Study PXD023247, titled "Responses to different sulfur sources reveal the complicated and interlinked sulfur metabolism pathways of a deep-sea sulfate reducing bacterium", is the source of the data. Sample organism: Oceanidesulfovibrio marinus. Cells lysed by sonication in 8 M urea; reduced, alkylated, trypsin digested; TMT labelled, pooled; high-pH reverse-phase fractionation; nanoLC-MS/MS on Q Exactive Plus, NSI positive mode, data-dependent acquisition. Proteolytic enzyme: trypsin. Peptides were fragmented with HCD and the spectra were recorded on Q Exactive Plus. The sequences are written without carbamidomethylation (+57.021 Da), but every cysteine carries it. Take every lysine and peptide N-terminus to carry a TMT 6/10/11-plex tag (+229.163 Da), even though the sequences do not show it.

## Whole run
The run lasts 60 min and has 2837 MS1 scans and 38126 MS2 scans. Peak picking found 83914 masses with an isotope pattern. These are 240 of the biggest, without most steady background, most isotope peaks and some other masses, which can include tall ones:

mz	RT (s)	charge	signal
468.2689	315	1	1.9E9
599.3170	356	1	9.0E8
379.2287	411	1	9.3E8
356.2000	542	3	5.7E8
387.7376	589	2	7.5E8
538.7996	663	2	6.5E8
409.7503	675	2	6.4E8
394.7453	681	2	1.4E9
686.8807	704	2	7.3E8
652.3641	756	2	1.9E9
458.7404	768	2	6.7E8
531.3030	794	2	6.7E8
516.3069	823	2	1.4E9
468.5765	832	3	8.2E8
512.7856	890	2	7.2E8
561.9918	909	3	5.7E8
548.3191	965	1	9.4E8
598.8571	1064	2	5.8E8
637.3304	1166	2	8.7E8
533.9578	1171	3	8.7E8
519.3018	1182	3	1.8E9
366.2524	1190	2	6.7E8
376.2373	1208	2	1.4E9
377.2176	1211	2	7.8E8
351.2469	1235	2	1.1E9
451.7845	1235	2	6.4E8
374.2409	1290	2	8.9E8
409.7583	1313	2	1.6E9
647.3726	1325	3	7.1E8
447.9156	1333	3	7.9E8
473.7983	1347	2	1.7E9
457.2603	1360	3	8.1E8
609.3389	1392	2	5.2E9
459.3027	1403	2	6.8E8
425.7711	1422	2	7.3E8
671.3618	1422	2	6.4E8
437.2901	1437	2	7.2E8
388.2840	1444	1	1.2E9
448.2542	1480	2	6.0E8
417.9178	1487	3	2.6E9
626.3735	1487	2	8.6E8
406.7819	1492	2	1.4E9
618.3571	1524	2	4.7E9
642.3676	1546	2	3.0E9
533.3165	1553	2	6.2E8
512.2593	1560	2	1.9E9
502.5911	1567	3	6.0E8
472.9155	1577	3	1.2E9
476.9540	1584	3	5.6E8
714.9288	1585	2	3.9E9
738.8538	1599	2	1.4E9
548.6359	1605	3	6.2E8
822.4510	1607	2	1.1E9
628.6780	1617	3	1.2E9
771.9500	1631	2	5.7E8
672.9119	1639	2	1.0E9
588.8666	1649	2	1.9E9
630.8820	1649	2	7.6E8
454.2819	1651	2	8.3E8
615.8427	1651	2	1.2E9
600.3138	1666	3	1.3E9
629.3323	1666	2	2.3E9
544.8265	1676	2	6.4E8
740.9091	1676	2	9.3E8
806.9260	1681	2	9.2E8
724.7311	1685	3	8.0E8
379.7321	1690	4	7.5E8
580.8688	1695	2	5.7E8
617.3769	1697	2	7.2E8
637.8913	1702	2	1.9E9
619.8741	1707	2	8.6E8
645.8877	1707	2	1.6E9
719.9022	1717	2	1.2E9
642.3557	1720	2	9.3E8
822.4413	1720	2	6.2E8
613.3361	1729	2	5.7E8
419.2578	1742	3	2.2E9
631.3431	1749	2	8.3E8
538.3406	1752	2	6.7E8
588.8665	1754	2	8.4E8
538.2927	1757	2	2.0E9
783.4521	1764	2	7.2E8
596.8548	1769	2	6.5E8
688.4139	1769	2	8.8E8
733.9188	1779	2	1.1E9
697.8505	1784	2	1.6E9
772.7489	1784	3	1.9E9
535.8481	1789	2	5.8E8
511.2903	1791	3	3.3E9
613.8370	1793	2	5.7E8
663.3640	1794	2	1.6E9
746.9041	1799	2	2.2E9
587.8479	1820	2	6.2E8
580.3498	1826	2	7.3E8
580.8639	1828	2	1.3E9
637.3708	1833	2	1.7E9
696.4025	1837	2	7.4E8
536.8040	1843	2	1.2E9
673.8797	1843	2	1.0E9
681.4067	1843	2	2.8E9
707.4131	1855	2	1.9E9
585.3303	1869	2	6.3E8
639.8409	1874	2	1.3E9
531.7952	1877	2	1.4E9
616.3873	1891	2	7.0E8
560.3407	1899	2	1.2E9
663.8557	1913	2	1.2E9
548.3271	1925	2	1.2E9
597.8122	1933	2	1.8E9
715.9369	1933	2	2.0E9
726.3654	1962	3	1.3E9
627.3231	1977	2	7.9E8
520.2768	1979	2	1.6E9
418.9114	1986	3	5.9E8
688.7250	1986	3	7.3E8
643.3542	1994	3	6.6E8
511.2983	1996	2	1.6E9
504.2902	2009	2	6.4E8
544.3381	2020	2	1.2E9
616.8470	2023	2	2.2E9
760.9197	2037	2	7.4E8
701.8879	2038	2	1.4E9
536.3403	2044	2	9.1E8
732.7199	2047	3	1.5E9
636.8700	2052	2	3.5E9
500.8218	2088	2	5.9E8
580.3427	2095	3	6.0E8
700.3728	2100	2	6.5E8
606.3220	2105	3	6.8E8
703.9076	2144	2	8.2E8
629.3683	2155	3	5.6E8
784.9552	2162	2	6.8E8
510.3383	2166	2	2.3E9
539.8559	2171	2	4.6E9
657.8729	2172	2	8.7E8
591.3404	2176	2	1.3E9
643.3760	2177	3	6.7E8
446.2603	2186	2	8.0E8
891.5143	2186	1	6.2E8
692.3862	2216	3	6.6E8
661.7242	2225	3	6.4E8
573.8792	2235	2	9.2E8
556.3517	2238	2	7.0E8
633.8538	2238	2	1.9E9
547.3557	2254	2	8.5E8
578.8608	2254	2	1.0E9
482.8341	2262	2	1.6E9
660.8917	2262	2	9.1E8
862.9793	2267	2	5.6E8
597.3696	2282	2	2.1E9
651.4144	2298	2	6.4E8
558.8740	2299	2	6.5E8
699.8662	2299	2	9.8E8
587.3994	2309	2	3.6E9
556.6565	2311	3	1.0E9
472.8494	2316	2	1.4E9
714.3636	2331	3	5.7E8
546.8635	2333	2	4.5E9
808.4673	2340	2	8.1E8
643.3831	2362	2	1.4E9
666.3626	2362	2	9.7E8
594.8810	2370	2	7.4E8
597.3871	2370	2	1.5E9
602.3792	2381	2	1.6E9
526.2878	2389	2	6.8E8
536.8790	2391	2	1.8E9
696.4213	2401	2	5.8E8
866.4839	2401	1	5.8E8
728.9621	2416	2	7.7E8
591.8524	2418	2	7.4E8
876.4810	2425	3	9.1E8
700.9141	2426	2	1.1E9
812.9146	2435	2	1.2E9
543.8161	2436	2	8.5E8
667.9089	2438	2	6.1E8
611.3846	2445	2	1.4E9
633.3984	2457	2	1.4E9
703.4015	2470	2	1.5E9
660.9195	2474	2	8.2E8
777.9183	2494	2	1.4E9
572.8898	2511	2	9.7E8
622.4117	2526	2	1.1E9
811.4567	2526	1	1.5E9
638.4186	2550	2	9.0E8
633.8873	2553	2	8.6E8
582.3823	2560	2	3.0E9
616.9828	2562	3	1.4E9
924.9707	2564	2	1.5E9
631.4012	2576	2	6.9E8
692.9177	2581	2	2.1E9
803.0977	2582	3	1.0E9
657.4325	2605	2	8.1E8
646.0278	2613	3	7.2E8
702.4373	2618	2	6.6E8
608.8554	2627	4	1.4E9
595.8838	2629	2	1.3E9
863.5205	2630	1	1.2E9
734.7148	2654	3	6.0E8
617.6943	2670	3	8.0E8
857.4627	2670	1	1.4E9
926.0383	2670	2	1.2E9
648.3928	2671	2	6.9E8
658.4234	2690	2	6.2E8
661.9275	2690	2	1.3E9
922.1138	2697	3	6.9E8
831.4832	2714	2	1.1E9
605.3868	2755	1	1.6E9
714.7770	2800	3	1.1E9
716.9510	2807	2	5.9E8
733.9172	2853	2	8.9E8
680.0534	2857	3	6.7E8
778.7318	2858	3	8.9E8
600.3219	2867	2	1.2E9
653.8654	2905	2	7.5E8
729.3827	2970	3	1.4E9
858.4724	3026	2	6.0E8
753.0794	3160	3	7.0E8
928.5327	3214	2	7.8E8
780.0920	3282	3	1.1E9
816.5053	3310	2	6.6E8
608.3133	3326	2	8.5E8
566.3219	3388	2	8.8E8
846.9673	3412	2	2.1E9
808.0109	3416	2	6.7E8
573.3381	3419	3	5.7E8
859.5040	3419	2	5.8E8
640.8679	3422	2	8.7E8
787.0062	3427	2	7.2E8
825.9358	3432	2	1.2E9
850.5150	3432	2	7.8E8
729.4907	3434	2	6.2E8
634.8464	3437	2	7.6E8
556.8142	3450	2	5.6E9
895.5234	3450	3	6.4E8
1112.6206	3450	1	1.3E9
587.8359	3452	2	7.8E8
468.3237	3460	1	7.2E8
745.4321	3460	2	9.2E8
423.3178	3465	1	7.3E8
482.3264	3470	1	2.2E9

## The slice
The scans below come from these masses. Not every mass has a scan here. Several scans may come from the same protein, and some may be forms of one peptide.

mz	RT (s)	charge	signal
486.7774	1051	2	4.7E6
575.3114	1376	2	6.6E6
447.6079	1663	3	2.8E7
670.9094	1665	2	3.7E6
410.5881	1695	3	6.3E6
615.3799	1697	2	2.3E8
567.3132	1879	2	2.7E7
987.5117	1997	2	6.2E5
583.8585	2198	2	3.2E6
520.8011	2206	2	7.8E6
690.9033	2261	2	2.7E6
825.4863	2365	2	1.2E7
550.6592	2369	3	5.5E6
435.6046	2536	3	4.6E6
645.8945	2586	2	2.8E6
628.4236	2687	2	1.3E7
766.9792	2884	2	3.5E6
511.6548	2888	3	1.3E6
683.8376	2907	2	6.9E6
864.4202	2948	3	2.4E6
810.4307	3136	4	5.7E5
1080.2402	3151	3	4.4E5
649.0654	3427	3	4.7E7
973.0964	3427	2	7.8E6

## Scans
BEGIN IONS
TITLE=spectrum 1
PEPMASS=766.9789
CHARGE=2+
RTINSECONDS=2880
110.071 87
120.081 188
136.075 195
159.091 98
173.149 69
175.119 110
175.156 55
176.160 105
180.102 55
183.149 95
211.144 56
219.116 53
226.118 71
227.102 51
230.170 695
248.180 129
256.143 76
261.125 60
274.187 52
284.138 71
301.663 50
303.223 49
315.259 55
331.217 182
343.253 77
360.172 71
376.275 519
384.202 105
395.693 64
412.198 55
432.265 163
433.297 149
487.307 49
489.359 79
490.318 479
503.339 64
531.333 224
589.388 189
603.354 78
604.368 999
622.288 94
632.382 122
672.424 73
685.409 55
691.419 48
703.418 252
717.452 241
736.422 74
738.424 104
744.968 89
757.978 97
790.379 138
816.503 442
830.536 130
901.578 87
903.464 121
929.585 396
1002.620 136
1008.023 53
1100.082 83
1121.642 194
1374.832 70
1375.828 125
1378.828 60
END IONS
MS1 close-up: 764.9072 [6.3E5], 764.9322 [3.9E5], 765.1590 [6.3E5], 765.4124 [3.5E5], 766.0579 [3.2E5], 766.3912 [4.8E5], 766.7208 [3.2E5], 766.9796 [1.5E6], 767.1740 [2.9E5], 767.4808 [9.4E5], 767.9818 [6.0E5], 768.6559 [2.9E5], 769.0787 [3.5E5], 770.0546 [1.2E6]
Labelled peaks: 376.28 [y1], 604.37 [y3], 717.45 [y4], 830.54 [y5], 901.58 [y6], 1002.62 [y7], 331.22 [b1], 432.27 [b2], 531.33 [b3], 632.38 [b4], 703.42 [b5], 816.50 [b6], 929.59 [b7], 685.41 [b5-18], 303.22 [a1], 503.34 [a3], 757.98 [prec-18(2+)], 183.15 [internal-LP-28], 211.14 [internal-LP], 230.17 [whole tag]
Putative peptide: TTVTALLPMK (prob. 0.99)

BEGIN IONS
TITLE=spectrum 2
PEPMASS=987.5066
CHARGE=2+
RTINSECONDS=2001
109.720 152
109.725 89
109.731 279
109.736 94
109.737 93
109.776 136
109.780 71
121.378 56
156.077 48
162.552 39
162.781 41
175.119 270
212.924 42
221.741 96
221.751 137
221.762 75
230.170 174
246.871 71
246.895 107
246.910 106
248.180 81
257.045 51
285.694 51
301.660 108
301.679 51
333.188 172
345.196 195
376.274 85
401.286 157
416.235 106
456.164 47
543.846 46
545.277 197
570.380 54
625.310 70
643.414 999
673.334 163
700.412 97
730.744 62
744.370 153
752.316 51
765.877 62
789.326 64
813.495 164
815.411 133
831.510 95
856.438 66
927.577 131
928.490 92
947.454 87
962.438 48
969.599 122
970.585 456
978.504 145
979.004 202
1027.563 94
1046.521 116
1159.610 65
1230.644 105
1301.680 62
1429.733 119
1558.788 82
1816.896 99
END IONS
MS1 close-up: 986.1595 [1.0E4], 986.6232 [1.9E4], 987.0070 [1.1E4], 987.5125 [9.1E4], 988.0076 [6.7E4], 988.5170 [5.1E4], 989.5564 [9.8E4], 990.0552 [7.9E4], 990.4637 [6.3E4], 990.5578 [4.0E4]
Labelled peaks: 175.12 [y1], 333.19 [y3], 947.45 [y9], 1046.52 [y10], 1159.61 [y11], 1230.64 [y12], 1301.68 [y13], 1429.73 [y15], 1558.79 [y16], 345.20 [b1], 416.24 [b2], 545.28 [b3], 673.33 [b5], 744.37 [b6], 815.41 [b7], 928.49 [b8], 1027.56 [b9], 978.50 [prec-18(2+)], 979.00 [prec-17(2+)], 230.17 [whole tag]
Putative peptide: DAEGAAALVQNTAAEASR (prob. 0.99)

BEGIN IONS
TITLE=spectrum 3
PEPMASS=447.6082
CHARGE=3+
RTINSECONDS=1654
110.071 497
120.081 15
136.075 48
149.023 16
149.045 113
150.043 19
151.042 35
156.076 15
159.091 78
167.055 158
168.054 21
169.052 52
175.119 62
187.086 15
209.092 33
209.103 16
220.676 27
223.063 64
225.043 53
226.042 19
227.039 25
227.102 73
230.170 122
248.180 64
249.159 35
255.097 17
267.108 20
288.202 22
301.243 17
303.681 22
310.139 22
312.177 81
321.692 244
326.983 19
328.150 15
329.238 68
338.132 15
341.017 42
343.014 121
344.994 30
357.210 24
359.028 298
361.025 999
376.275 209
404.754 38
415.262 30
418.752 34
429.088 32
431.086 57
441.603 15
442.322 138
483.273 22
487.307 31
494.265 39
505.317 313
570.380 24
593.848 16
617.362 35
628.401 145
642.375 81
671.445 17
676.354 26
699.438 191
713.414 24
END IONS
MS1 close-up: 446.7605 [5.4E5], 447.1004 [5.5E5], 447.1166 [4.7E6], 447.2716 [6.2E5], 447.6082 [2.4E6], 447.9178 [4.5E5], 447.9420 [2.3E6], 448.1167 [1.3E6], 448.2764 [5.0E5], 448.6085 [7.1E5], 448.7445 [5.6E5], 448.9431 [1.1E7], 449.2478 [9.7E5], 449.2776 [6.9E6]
Labelled peaks: 376.28 [y1], 505.32 [y2], 642.38 [y3], 321.69 [y3(2+)], 713.41 [y4], 357.21 [y4(2+)], 329.24 [b1], 442.32 [b2], 628.40 [b3], 699.44 [b4], 418.75 [b5(2+)], 483.27 [b6(2+)], 487.31 [y2-18], 301.24 [a1], 671.45 [a4], 441.60 [prec-18(3+)], 209.10 [internal-AH], 267.11 [internal-HE], 110.07 [imm(H)], 159.09 [imm(W)], 230.17 [whole tag]
Putative peptide: VIWAHEK (prob. 0.99)

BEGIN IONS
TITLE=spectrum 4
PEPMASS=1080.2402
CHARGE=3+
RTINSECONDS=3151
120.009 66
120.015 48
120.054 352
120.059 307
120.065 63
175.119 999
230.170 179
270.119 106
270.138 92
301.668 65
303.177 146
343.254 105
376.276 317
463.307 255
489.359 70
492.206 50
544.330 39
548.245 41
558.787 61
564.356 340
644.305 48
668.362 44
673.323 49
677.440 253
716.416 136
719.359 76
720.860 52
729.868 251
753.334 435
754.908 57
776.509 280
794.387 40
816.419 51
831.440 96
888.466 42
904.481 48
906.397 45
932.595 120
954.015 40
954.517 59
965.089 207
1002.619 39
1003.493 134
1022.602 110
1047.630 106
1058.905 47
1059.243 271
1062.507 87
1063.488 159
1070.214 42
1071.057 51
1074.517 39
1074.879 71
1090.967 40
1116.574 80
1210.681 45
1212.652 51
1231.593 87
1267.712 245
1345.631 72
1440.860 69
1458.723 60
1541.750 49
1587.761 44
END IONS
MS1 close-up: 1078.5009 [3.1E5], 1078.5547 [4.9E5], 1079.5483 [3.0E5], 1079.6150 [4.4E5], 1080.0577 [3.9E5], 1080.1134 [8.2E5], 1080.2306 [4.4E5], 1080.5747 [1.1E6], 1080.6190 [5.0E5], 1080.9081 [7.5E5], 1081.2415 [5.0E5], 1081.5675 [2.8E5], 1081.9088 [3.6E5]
Labelled peaks: 376.28 [y1], 463.31 [y2], 564.36 [y3], 677.44 [y4], 776.51 [y5], 932.60 [y7], 1047.63 [y8], 1210.68 [y9], 1267.71 [y10], 343.25 [b1], 544.33 [b3], 716.42 [b5], 831.44 [b6], 888.47 [b7], 1003.49 [b8], 1116.57 [b9], 1231.59 [b10], 1345.63 [b11], 1458.72 [b12], 1587.76 [b13], 230.17 [whole tag]
Putative peptide: ISNTADGDLDNLELDGVGYDGVVLTSK (prob. 0.90)

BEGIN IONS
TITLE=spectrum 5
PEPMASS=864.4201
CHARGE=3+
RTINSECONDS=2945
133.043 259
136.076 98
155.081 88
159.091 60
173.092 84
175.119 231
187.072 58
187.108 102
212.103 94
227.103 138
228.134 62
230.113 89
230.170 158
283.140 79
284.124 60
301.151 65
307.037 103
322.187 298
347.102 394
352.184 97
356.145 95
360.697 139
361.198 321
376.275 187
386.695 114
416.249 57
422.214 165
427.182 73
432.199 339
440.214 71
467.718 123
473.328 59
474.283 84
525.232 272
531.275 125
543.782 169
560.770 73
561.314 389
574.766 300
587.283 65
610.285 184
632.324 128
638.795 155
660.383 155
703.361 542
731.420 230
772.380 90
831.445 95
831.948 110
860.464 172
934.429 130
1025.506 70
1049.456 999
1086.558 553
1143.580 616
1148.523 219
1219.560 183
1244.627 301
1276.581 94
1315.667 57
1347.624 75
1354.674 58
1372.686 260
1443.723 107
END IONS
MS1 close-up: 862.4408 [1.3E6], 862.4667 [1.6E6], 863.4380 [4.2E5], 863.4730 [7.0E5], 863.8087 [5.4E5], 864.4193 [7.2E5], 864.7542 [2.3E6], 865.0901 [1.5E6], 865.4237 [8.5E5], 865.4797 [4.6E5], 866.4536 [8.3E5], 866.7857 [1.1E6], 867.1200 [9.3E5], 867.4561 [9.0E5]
Labelled peaks: 175.12 [y1], 361.20 [y2], 474.28 [y3], 561.31 [y4], 660.38 [y5], 731.42 [y6], 860.46 [y7], 1086.56 [y9], 543.78 [y9(2+)], 1143.58 [y10], 1244.63 [y11], 1315.67 [y12], 1372.69 [y13], 1443.72 [y14], 416.25 [b1], 531.28 [b2], 632.32 [b3], 703.36 [b4], 934.43 [b6], 1049.46 [b7], 1148.52 [b8], 1219.56 [b9], 1276.58 [b10], 1347.62 [b11], 1354.67 [y13-18], 155.08 [internal-GP], 173.09 [internal-TA], 187.07 [internal-AD], 187.11 [internal-VS], 212.10 [internal-GAT-18], 227.10 [internal-PE], 228.13 [internal-VAG], 230.11 [internal-GAT], 284.12 [internal-GPE], 301.15 [internal-AGAT], 347.10 [internal-CAD], 356.15 [internal-PEE], 427.18 [internal-PEEA], 133.04 [imm(C(cam))], 159.09 [imm(W)], 230.17 [whole tag]
Putative peptide: WDTACADVAGATGPEEAVSIWR (prob. 0.99)

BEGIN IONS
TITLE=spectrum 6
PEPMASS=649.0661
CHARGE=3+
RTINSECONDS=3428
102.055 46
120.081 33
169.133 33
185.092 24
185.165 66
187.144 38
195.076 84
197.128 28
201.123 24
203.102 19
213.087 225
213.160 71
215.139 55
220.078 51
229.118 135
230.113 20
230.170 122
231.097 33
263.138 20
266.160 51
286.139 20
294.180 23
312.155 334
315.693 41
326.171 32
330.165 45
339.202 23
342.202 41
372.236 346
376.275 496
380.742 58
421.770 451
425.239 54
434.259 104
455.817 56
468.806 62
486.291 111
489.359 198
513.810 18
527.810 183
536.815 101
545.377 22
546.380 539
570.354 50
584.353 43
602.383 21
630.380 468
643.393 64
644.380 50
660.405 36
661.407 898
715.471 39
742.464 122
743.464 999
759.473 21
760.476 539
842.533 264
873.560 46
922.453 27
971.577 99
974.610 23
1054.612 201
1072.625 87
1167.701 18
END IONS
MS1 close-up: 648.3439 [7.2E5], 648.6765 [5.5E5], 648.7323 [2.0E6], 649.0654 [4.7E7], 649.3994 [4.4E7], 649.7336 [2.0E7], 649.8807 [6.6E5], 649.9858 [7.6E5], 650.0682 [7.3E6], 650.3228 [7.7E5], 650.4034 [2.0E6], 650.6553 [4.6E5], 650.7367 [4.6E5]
Labelled peaks: 376.28 [y1], 489.36 [y2], 546.38 [y3], 661.41 [y4], 760.48 [y5], 380.74 [y5(2+)], 873.56 [y6], 974.61 [y7], 434.26 [b2], 630.38 [b4], 743.46 [b5], 842.53 [b6], 971.58 [b7], 1072.63 [b8], 644.38 [y4-17], 1054.61 [b8-18], 1167.70 [b9-18], 602.38 [a4], 715.47 [a5], 643.39 [prec-17(3+)], 169.13 [internal-PV-28], 185.17 [internal-VL-28], 187.14 [internal-TL-28], 197.13 [internal-PV], 201.12 [internal-VE-28], 203.10 [internal-ET-28], 213.09 [internal-ET-18], 213.16 [internal-VL], 215.14 [internal-TL], 229.12 [internal-VE], 231.10 [internal-ET], 286.14 [internal-N[+0.9840]GI], 312.16 [internal-VET-18], 330.17 [internal-VET], 342.20 [internal-LVE], 102.06 [imm(E)], 120.08 [imm(F)], 230.17 [whole tag]
Putative peptide: GFPVLVETLVN[+0.9840]GIK (prob. 0.99)

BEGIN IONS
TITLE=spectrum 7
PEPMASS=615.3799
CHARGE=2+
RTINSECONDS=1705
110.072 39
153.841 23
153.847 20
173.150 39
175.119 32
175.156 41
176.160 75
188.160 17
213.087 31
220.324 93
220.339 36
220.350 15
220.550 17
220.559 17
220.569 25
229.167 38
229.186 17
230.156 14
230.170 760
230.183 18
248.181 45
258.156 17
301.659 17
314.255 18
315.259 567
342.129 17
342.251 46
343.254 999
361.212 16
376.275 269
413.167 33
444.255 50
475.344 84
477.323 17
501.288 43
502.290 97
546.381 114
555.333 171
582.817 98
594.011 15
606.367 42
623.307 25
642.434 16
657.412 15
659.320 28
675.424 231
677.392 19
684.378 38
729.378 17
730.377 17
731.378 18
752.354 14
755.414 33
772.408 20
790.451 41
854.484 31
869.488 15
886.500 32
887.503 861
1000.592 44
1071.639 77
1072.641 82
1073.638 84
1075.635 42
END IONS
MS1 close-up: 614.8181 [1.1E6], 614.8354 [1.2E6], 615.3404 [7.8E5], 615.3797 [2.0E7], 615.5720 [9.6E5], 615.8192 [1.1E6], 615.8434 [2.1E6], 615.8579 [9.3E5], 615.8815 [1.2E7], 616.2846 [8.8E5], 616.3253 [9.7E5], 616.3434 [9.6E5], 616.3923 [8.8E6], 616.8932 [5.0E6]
Labelled peaks: 376.28 [y1], 475.34 [y2], 546.38 [y3], 675.42 [y4], 790.45 [y5], 887.50 [y6], 444.26 [y6(2+)], 343.25 [b1], 555.33 [b3], 684.38 [b4], 755.41 [b5], 854.48 [b6], 657.41 [y4-18], 869.49 [y6-18], 315.26 [a1], 606.37 [prec-18(2+)], 213.09 [internal-PD], 342.13 [internal-PDE], 413.17 [internal-PDEA], 230.17 [whole tag]
Putative peptide: IPDEAVK (prob. 0.99)

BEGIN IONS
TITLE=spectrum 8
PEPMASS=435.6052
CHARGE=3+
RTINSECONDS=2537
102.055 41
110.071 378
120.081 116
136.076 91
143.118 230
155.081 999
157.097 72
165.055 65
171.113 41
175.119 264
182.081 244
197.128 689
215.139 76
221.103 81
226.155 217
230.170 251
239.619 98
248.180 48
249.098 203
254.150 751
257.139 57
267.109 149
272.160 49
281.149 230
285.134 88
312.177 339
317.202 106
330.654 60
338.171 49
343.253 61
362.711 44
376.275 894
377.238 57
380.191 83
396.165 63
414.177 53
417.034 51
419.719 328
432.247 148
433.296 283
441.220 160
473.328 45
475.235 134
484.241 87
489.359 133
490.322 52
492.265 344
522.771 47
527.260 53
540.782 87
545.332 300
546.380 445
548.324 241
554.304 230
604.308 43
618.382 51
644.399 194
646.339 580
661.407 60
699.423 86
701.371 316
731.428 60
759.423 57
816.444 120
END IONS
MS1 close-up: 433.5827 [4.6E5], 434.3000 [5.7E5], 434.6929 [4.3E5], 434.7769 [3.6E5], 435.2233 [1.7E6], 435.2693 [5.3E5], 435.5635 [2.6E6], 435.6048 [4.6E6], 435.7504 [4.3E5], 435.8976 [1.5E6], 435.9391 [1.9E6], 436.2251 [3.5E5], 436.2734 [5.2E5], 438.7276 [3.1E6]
Labelled peaks: 376.28 [y1], 489.36 [y2], 546.38 [y3], 377.24 [b1], 492.27 [b2], 646.34 [b4], 759.42 [b5], 816.44 [b6], 731.43 [a5], 120.08 [imm(F)], 230.17 [whole tag]
Putative peptide: FDPGLGIK (prob. 0.99)

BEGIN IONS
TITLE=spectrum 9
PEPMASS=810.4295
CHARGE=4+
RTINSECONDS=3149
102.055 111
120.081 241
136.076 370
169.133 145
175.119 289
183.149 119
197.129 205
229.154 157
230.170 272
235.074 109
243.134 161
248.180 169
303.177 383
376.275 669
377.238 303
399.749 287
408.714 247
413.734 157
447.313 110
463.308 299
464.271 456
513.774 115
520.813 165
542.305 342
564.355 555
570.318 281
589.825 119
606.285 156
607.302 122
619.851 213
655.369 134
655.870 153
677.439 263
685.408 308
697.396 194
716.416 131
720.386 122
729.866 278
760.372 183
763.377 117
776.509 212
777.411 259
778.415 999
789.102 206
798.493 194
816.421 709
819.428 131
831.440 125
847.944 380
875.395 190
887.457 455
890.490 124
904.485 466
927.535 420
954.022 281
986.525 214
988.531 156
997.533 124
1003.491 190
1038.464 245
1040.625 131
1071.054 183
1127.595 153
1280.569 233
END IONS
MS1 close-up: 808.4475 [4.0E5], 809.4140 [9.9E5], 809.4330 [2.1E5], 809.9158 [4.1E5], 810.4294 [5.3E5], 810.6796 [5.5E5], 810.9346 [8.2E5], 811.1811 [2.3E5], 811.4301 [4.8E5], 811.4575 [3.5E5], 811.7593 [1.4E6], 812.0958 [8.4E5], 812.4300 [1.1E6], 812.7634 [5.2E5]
Same neutral mass as scan 4, in a different charge state and at about the same time. The peaks in common include that scan's b5, b6, b8, y1, y2, y3, y4 and y5.
Labelled peaks: 376.28 [y1], 463.31 [y2], 564.36 [y3], 677.44 [y4], 776.51 [y5], 716.42 [b5], 831.44 [b6], 1003.49 [b8], 102.06 [imm(E)], 136.08 [imm(Y)], 230.17 [whole tag]
Putative peptide: ISNTADGDLDNLELDGVGYDGVVLTSK (prob. 0.90)

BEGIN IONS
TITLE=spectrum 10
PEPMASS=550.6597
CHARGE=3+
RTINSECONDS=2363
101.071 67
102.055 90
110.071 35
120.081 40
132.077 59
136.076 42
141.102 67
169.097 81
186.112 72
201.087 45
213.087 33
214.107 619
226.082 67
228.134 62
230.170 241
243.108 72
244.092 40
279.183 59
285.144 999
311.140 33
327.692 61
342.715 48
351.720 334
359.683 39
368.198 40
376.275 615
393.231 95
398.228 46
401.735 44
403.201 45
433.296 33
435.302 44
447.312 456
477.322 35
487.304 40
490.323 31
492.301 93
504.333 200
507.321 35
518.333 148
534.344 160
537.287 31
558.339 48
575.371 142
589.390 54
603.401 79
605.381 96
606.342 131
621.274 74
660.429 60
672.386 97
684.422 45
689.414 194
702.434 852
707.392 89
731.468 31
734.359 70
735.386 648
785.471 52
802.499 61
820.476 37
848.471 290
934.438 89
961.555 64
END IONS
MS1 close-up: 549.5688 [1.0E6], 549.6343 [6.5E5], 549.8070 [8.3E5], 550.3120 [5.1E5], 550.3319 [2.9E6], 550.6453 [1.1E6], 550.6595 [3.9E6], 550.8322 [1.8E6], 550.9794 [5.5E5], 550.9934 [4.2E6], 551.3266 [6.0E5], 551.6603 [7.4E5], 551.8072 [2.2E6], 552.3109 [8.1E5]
Labelled peaks: 376.28 [y1], 447.31 [y2], 575.37 [y3], 689.41 [y4], 802.50 [y5], 393.23 [b1], 492.30 [b2], 606.34 [b3], 735.39 [b4], 848.47 [b5], 961.56 [b6], 558.34 [y3-17], 672.39 [y4-17], 785.47 [y5-17], 707.39 [a4], 820.48 [a5], 101.07 [imm(Q)], 102.06 [imm(E)], 136.08 [imm(Y)], 230.17 [whole tag]
Putative peptide: YVNEILNQAK (prob. 0.99)

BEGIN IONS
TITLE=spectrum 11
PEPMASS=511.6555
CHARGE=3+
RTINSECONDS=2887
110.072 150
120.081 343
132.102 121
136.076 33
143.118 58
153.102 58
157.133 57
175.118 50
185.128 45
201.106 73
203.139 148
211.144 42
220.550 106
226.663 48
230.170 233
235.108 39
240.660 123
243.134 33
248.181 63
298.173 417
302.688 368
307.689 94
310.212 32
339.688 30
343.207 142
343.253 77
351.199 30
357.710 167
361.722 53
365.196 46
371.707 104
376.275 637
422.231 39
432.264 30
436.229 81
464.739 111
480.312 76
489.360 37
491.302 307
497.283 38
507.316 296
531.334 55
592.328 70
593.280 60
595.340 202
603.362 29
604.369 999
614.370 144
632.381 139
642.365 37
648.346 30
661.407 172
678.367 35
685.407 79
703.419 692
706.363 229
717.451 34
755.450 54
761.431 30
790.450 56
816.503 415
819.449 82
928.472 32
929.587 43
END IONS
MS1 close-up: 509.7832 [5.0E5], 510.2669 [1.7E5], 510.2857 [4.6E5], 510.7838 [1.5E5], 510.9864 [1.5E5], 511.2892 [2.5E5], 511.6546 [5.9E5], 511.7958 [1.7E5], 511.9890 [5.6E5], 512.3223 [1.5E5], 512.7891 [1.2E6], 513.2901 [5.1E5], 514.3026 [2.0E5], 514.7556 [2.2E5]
Same neutral mass as scan 1, at another charge and at about the same time. Recurring here: that scan's b3, b4, b5, b6, b7, y1, y3 and y4.
Labelled peaks: 376.28 [y1], 507.32 [y2], 604.37 [y3], 302.69 [y3(2+)], 717.45 [y4], 432.26 [b2], 531.33 [b3], 632.38 [b4], 703.42 [b5], 816.50 [b6], 929.59 [b7], 614.37 [b4-18], 685.41 [b5-18], 157.13 [internal-AL-28], 185.13 [internal-AL], 211.14 [internal-LP], 230.17 [whole tag]
Putative peptide: TTVTALLPMK (prob. 0.99)

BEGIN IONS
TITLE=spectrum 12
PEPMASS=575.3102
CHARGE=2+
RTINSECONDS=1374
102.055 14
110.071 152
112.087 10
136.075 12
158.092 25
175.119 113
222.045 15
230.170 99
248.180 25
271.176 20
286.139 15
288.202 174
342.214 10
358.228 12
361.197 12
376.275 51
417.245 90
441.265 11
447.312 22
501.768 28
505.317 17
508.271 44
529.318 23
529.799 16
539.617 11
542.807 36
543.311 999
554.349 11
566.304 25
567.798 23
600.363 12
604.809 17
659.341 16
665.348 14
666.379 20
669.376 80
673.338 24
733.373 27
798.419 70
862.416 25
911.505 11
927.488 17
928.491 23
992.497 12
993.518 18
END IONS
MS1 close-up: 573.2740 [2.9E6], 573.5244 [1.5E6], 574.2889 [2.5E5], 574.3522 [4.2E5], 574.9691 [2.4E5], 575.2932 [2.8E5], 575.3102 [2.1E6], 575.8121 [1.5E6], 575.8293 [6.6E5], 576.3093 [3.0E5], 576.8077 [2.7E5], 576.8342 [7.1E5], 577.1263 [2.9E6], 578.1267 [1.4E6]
Labelled peaks: 175.12 [y1], 288.20 [y2], 417.25 [y3], 358.23 [b2], 733.37 [b5], 862.42 [b6], 158.09 [y1-17], 271.18 [y2-17], 441.27 [b3-64], 554.35 [b4-64], 669.38 [b5-64], 798.42 [b6-64], 911.51 [b7-64], 543.31 [prec-64(2+)], 566.30 [prec-18(2+)], 102.06 [imm(E)], 112.09 [imm(R-17)], 230.17 [whole tag]
Putative peptide: GAM[+15.9949]LDELR (prob. 0.99)

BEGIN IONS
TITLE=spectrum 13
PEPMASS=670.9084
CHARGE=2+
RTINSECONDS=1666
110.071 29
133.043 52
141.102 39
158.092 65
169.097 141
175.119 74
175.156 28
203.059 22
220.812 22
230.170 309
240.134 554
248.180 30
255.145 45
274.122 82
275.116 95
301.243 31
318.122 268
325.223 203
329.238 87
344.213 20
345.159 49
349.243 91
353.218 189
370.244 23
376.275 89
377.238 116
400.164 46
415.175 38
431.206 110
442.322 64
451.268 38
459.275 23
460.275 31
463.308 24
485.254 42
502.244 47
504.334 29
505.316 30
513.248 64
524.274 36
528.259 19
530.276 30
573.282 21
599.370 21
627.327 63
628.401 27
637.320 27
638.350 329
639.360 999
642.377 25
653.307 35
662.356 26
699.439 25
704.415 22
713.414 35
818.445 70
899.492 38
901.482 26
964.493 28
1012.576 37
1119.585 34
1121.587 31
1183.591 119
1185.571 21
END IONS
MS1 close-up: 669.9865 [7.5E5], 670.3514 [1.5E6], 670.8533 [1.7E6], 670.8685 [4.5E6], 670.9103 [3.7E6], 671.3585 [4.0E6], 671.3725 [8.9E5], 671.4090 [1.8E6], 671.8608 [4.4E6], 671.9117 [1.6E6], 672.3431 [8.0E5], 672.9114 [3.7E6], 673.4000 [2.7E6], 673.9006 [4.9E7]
The same neutral mass as scan 3, at another charge and at about the same time. Recurring here: that scan's b1, b2, b3, b4, y1, y2, y3 and y4.
Labelled peaks: 376.28 [y1], 505.32 [y2], 642.38 [y3], 713.41 [y4], 899.49 [y5], 1012.58 [y6], 329.24 [b1], 442.32 [b2], 628.40 [b3], 699.44 [b4], 301.24 [a1], 110.07 [imm(H)], 230.17 [whole tag]
Putative peptide: VIWAHEK (prob. 0.90)

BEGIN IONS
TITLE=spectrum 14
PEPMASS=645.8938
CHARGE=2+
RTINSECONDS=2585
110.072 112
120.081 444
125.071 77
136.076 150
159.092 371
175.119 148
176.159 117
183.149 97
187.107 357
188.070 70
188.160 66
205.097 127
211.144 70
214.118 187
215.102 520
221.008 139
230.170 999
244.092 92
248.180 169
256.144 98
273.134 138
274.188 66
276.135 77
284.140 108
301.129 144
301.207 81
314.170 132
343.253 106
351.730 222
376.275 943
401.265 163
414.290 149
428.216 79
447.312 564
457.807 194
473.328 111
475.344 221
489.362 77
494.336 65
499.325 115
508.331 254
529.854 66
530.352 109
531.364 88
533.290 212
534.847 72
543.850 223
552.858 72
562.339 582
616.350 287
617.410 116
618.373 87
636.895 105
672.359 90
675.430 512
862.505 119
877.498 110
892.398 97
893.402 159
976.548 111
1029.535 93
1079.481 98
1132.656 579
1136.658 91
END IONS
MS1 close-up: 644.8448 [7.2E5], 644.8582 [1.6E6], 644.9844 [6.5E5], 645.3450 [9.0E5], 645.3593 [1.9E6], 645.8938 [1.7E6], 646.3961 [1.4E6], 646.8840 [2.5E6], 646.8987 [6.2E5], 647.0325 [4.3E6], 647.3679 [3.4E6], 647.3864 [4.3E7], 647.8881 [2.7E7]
Labelled peaks: none
Putative peptide: no confident match

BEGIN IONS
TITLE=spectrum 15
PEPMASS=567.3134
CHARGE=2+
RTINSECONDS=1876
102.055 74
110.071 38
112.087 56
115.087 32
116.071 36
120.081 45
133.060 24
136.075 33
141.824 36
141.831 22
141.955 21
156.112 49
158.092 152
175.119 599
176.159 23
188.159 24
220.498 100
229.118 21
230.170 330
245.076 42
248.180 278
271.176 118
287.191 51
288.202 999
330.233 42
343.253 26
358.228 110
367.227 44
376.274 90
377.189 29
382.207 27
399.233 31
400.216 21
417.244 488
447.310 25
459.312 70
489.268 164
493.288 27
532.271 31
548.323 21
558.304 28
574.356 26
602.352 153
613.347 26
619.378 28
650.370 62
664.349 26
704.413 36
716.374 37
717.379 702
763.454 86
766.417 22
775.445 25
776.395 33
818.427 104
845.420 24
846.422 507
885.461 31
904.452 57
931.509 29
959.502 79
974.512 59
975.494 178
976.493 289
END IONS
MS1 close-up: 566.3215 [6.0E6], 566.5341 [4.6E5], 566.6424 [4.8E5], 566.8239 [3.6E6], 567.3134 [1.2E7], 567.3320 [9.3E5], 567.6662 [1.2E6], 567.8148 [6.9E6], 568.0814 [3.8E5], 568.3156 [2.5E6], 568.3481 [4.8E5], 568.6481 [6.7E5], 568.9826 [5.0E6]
Against scan 12, this peptide measures about 15.99 Da lighter. Shared peaks include scan 12's b2, y1, y2 and y3. Shifted by that mass: scan 12's b5 to 717.38, b6 to 846.42.
Labelled peaks: 175.12 [y1], 288.20 [y2], 417.24 [y3], 532.27 [y4], 776.40 [y6], 287.19 [b1], 358.23 [b2], 489.27 [b3], 602.35 [b4], 717.38 [b5], 846.42 [b6], 959.50 [b7], 158.09 [y1-17], 271.18 [y2-17], 399.23 [y3-18], 400.22 [y3-17], 330.23 [a2], 574.36 [a4], 818.43 [a6], 931.51 [a7], 558.30 [prec-18(2+)], 229.12 [internal-LD], 245.08 [internal-DE], 102.06 [imm(E)], 112.09 [imm(R-17)], 230.17 [whole tag]
Putative peptide: GAMLDELR (prob. 0.99)

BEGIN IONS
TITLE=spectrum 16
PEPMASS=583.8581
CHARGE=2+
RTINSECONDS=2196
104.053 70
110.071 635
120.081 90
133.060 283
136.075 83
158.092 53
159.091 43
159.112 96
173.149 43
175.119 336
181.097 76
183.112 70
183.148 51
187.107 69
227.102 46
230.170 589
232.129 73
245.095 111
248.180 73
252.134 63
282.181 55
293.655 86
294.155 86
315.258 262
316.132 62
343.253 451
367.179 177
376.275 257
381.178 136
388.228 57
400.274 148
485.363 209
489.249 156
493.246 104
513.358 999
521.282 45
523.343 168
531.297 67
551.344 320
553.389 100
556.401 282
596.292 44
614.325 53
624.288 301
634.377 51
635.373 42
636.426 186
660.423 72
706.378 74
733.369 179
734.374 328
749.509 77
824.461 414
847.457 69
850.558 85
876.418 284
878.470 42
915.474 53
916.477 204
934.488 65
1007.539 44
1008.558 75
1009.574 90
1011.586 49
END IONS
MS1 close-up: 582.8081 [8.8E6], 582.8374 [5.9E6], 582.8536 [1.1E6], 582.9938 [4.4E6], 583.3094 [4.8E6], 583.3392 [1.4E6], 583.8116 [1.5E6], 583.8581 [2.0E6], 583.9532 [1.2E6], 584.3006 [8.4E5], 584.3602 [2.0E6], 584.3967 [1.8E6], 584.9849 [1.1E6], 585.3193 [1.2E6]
Labelled peaks: 175.12 [y1], 388.23 [y3], 614.33 [y5], 824.46 [y7], 343.25 [b1], 553.39 [b3], 158.09 [y1-17], 315.26 [a1], 230.17 [whole tag]
Putative peptide: LPLPENVR (prob. 0.45)

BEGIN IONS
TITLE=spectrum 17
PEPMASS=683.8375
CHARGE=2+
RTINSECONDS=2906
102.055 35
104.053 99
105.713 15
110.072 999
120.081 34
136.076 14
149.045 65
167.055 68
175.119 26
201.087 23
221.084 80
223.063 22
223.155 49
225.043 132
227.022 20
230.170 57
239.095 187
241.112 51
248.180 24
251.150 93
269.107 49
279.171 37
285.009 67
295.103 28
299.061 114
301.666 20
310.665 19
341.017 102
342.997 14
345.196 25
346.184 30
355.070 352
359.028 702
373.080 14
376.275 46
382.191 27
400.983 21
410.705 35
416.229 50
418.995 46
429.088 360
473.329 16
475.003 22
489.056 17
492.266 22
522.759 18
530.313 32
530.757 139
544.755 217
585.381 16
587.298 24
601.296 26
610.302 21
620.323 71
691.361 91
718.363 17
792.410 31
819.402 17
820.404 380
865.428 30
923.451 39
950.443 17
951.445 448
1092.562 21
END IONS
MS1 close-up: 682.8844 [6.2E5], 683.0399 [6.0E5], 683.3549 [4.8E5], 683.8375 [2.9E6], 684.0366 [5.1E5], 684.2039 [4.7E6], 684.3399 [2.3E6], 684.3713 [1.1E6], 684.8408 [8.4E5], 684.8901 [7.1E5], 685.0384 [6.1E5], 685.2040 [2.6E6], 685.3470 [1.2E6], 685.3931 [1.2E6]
Labelled peaks: 279.17 [y2], 416.23 [y3], 345.20 [b1], 492.27 [b2], 620.32 [b3], 691.36 [b4], 820.40 [b5], 951.45 [b6], 544.76 [b7(2+)], 601.30 [b8(2+)], 792.41 [a5], 923.45 [a6], 201.09 [internal-AE], 223.16 [internal-HL-28], 241.11 [internal-MH-28], 251.15 [internal-HL], 269.11 [internal-MH], 382.19 [internal-MHL], 102.06 [imm(E)], 104.05 [imm(M)], 110.07 [imm(H)], 120.08 [imm(F)], 230.17 [whole tag]
Putative peptide: DFQAEMHLF (prob. 0.99)

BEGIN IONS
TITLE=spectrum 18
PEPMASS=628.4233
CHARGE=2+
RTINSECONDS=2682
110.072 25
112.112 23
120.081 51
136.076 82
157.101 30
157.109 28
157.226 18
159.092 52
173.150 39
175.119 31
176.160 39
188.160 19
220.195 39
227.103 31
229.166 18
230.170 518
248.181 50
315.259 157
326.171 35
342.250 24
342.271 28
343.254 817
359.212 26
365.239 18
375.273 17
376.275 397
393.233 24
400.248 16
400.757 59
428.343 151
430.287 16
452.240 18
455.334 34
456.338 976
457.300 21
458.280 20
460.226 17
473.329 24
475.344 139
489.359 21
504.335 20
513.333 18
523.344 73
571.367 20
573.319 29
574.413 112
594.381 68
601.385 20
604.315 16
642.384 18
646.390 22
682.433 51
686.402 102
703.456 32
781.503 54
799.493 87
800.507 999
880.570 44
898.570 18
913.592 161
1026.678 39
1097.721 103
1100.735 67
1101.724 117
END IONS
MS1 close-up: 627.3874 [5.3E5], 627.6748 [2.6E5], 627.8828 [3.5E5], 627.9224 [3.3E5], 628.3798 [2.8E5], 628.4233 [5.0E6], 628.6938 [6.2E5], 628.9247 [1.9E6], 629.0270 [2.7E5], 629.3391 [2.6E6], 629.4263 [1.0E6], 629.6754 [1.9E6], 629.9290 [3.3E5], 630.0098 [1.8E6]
Labelled peaks: 376.28 [y1], 475.34 [y2], 574.41 [y3], 703.46 [y4], 800.51 [y5], 400.76 [y5(2+)], 913.59 [y6], 457.30 [y6(2+)], 343.25 [b1], 456.34 [b2], 682.43 [b4], 781.50 [b5], 880.57 [b6], 315.26 [a1], 428.34 [a2], 227.10 [internal-PE], 326.17 [internal-PEV], 230.17 [whole tag]
Putative peptide: LIPEVVK (prob. 0.99)

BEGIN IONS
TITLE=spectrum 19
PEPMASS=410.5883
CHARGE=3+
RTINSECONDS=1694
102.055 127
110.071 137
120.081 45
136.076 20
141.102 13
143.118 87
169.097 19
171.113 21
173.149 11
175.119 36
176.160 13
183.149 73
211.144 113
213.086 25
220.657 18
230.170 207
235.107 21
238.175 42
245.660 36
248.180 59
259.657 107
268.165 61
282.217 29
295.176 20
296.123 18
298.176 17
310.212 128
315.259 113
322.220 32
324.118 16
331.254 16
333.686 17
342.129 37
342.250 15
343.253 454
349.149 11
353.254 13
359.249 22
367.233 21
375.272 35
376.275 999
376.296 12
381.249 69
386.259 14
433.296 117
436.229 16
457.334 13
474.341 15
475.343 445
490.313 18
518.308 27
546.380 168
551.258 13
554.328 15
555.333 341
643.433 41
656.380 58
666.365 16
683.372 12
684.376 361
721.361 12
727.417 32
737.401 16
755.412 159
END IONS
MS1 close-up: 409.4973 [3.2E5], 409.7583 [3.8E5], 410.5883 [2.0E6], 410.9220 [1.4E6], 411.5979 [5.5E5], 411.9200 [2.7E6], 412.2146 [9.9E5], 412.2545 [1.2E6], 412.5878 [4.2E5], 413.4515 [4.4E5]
The same neutral mass as scan 7, at another charge and at about the same time. Recurring here: scan 7's b1, b3, b4, b5, y1, y2 and y3.
Labelled peaks: 376.28 [y1], 475.34 [y2], 238.18 [y2(2+)], 546.38 [y3], 343.25 [b1], 555.33 [b3], 684.38 [b4], 755.41 [b5], 359.25 [y1-17], 457.33 [y2-18], 666.37 [b4-18], 737.40 [b5-18], 315.26 [a1], 656.38 [a4], 727.42 [a5], 143.12 [internal-AV-28], 171.11 [internal-AV], 213.09 [internal-PD], 324.12 [internal-PDE-18], 342.13 [internal-PDE], 102.06 [imm(E)], 230.17 [whole tag]
Putative peptide: IPDEAVK (prob. 0.95)

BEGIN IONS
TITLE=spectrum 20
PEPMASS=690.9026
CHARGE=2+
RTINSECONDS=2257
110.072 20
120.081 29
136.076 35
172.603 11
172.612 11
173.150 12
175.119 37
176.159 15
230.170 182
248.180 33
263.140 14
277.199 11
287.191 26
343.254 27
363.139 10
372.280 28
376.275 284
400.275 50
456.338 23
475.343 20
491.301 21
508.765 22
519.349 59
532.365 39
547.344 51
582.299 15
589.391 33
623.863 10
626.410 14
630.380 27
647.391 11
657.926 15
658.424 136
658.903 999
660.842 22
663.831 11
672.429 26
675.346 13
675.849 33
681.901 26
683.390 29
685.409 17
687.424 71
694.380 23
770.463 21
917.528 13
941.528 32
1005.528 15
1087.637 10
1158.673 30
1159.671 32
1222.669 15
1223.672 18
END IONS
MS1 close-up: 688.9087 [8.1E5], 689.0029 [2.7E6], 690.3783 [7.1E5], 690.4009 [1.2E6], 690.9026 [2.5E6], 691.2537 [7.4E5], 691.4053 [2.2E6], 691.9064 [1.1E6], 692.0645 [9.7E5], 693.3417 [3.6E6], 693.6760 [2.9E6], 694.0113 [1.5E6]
Labelled peaks: 376.28 [y1], 491.30 [y2], 687.42 [y4], 287.19 [b1], 400.28 [b2], 547.34 [b3], 694.38 [b4], 1005.53 [b7], 770.46 [y5-64], 917.53 [y6-64], 630.38 [b4-64], 941.53 [b7-64], 372.28 [a2], 519.35 [a3], 658.90 [prec-64(2+)], 681.90 [prec-18(2+)], 120.08 [imm(F)], 230.17 [whole tag]
Putative peptide: GLFM[+15.9949]PVDK (prob. 0.99)

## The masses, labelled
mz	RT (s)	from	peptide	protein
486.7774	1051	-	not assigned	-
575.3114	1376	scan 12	GAM[+15.9949]LDELR	RNA polymerase sigma factor (A0A6P1ZDP3)
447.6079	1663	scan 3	VIWAHEK	DUF1385 domain-containing protein (A0A6P1ZB33)
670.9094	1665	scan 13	VIWAHEK	DUF1385 domain-containing protein (A0A6P1ZB33)
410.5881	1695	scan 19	IPDEAVK	Uncharacterized protein (A0A6P1ZCT1)
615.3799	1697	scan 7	IPDEAVK	Uncharacterized protein (A0A6P1ZCT1)
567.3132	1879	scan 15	GAMLDELR	RNA polymerase sigma factor (A0A6P1ZDP3)
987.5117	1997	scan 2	DAEGAAALVQNTAAEASR	DNA repair exonuclease (A0ABX6NL56)
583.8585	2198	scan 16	LPLPENVR (only a guess)	DNA repair exonuclease (A0ABX6NL56), if the peptide is right
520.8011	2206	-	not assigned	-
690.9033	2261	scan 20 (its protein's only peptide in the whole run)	GLFM[+15.9949]PVDK	DUF47 family protein (A0A6P1ZH52) (rests on one peptide)
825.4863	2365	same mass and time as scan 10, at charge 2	YVNEILNQAK	Chemotaxis protein (A0A6P1ZNM1)
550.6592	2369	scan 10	YVNEILNQAK	Chemotaxis protein (A0A6P1ZNM1)
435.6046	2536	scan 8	FDPGLGIK	RNA polymerase sigma factor (A0A6P1ZDP3)
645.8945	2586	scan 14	not assigned	-
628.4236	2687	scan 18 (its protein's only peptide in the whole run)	LIPEVVK	Nitronate monooxygenase (A0ABX6NMT6) (rests on one peptide)
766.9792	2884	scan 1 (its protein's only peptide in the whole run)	TTVTALLPMK	Acylneuraminate cytidylyltransferase family protein (A0ABX6NEM4) (rests on one peptide)
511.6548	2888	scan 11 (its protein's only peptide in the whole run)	TTVTALLPMK	Acylneuraminate cytidylyltransferase family protein (A0ABX6NEM4) (rests on one peptide)
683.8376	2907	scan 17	DFQAEMHLF	Uncharacterized protein (A0A6P1ZCT1)
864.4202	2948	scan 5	WDTACADVAGATGPEEAVSIWR	DNA repair exonuclease (A0ABX6NL56)
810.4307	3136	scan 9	ISNTADGDLDNLELDGVGYDGVVLTSK	Chemotaxis protein (A0A6P1ZNM1)
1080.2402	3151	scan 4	ISNTADGDLDNLELDGVGYDGVVLTSK	Chemotaxis protein (A0A6P1ZNM1)
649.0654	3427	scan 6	GFPVLVETLVN[+0.9840]GIK	DUF1385 domain-containing protein (A0A6P1ZB33)
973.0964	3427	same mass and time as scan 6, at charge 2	GFPVLVETLVN[+0.9840]GIK	DUF1385 domain-containing protein (A0A6P1ZB33)

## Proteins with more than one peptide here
- Scans 2 and 5: 2 peptides of DNA repair exonuclease (E8L03_10995, A0ABX6NL56). These scans cover residues 246-267 and 301-318 of its 414 residues. Scan 16 may belong here too.
- Scans 3, 6 and 13: 2 peptides of DUF1385 domain-containing protein (DQK91_21670, A0A6P1ZB33). These scans cover residues 42-55 and 159-165 of its 319 residues.
- Scans 4, 9 and 10: 2 peptides of Chemotaxis protein (DQK91_04395, A0A6P1ZNM1). These scans cover residues 65-74 and 263-289 of its 714 residues.
- Scans 7, 17 and 19: 2 peptides of Uncharacterized protein (DQK91_19990, A0A6P1ZCT1). These scans cover residues 34-40 and 96-104 of its 162 residues.
- Scans 8, 12 and 15: 2 peptides of RNA polymerase sigma factor (DQK91_19695, A0A6P1ZDP3). These scans cover residues 85-92 and 103-110 of its 268 residues.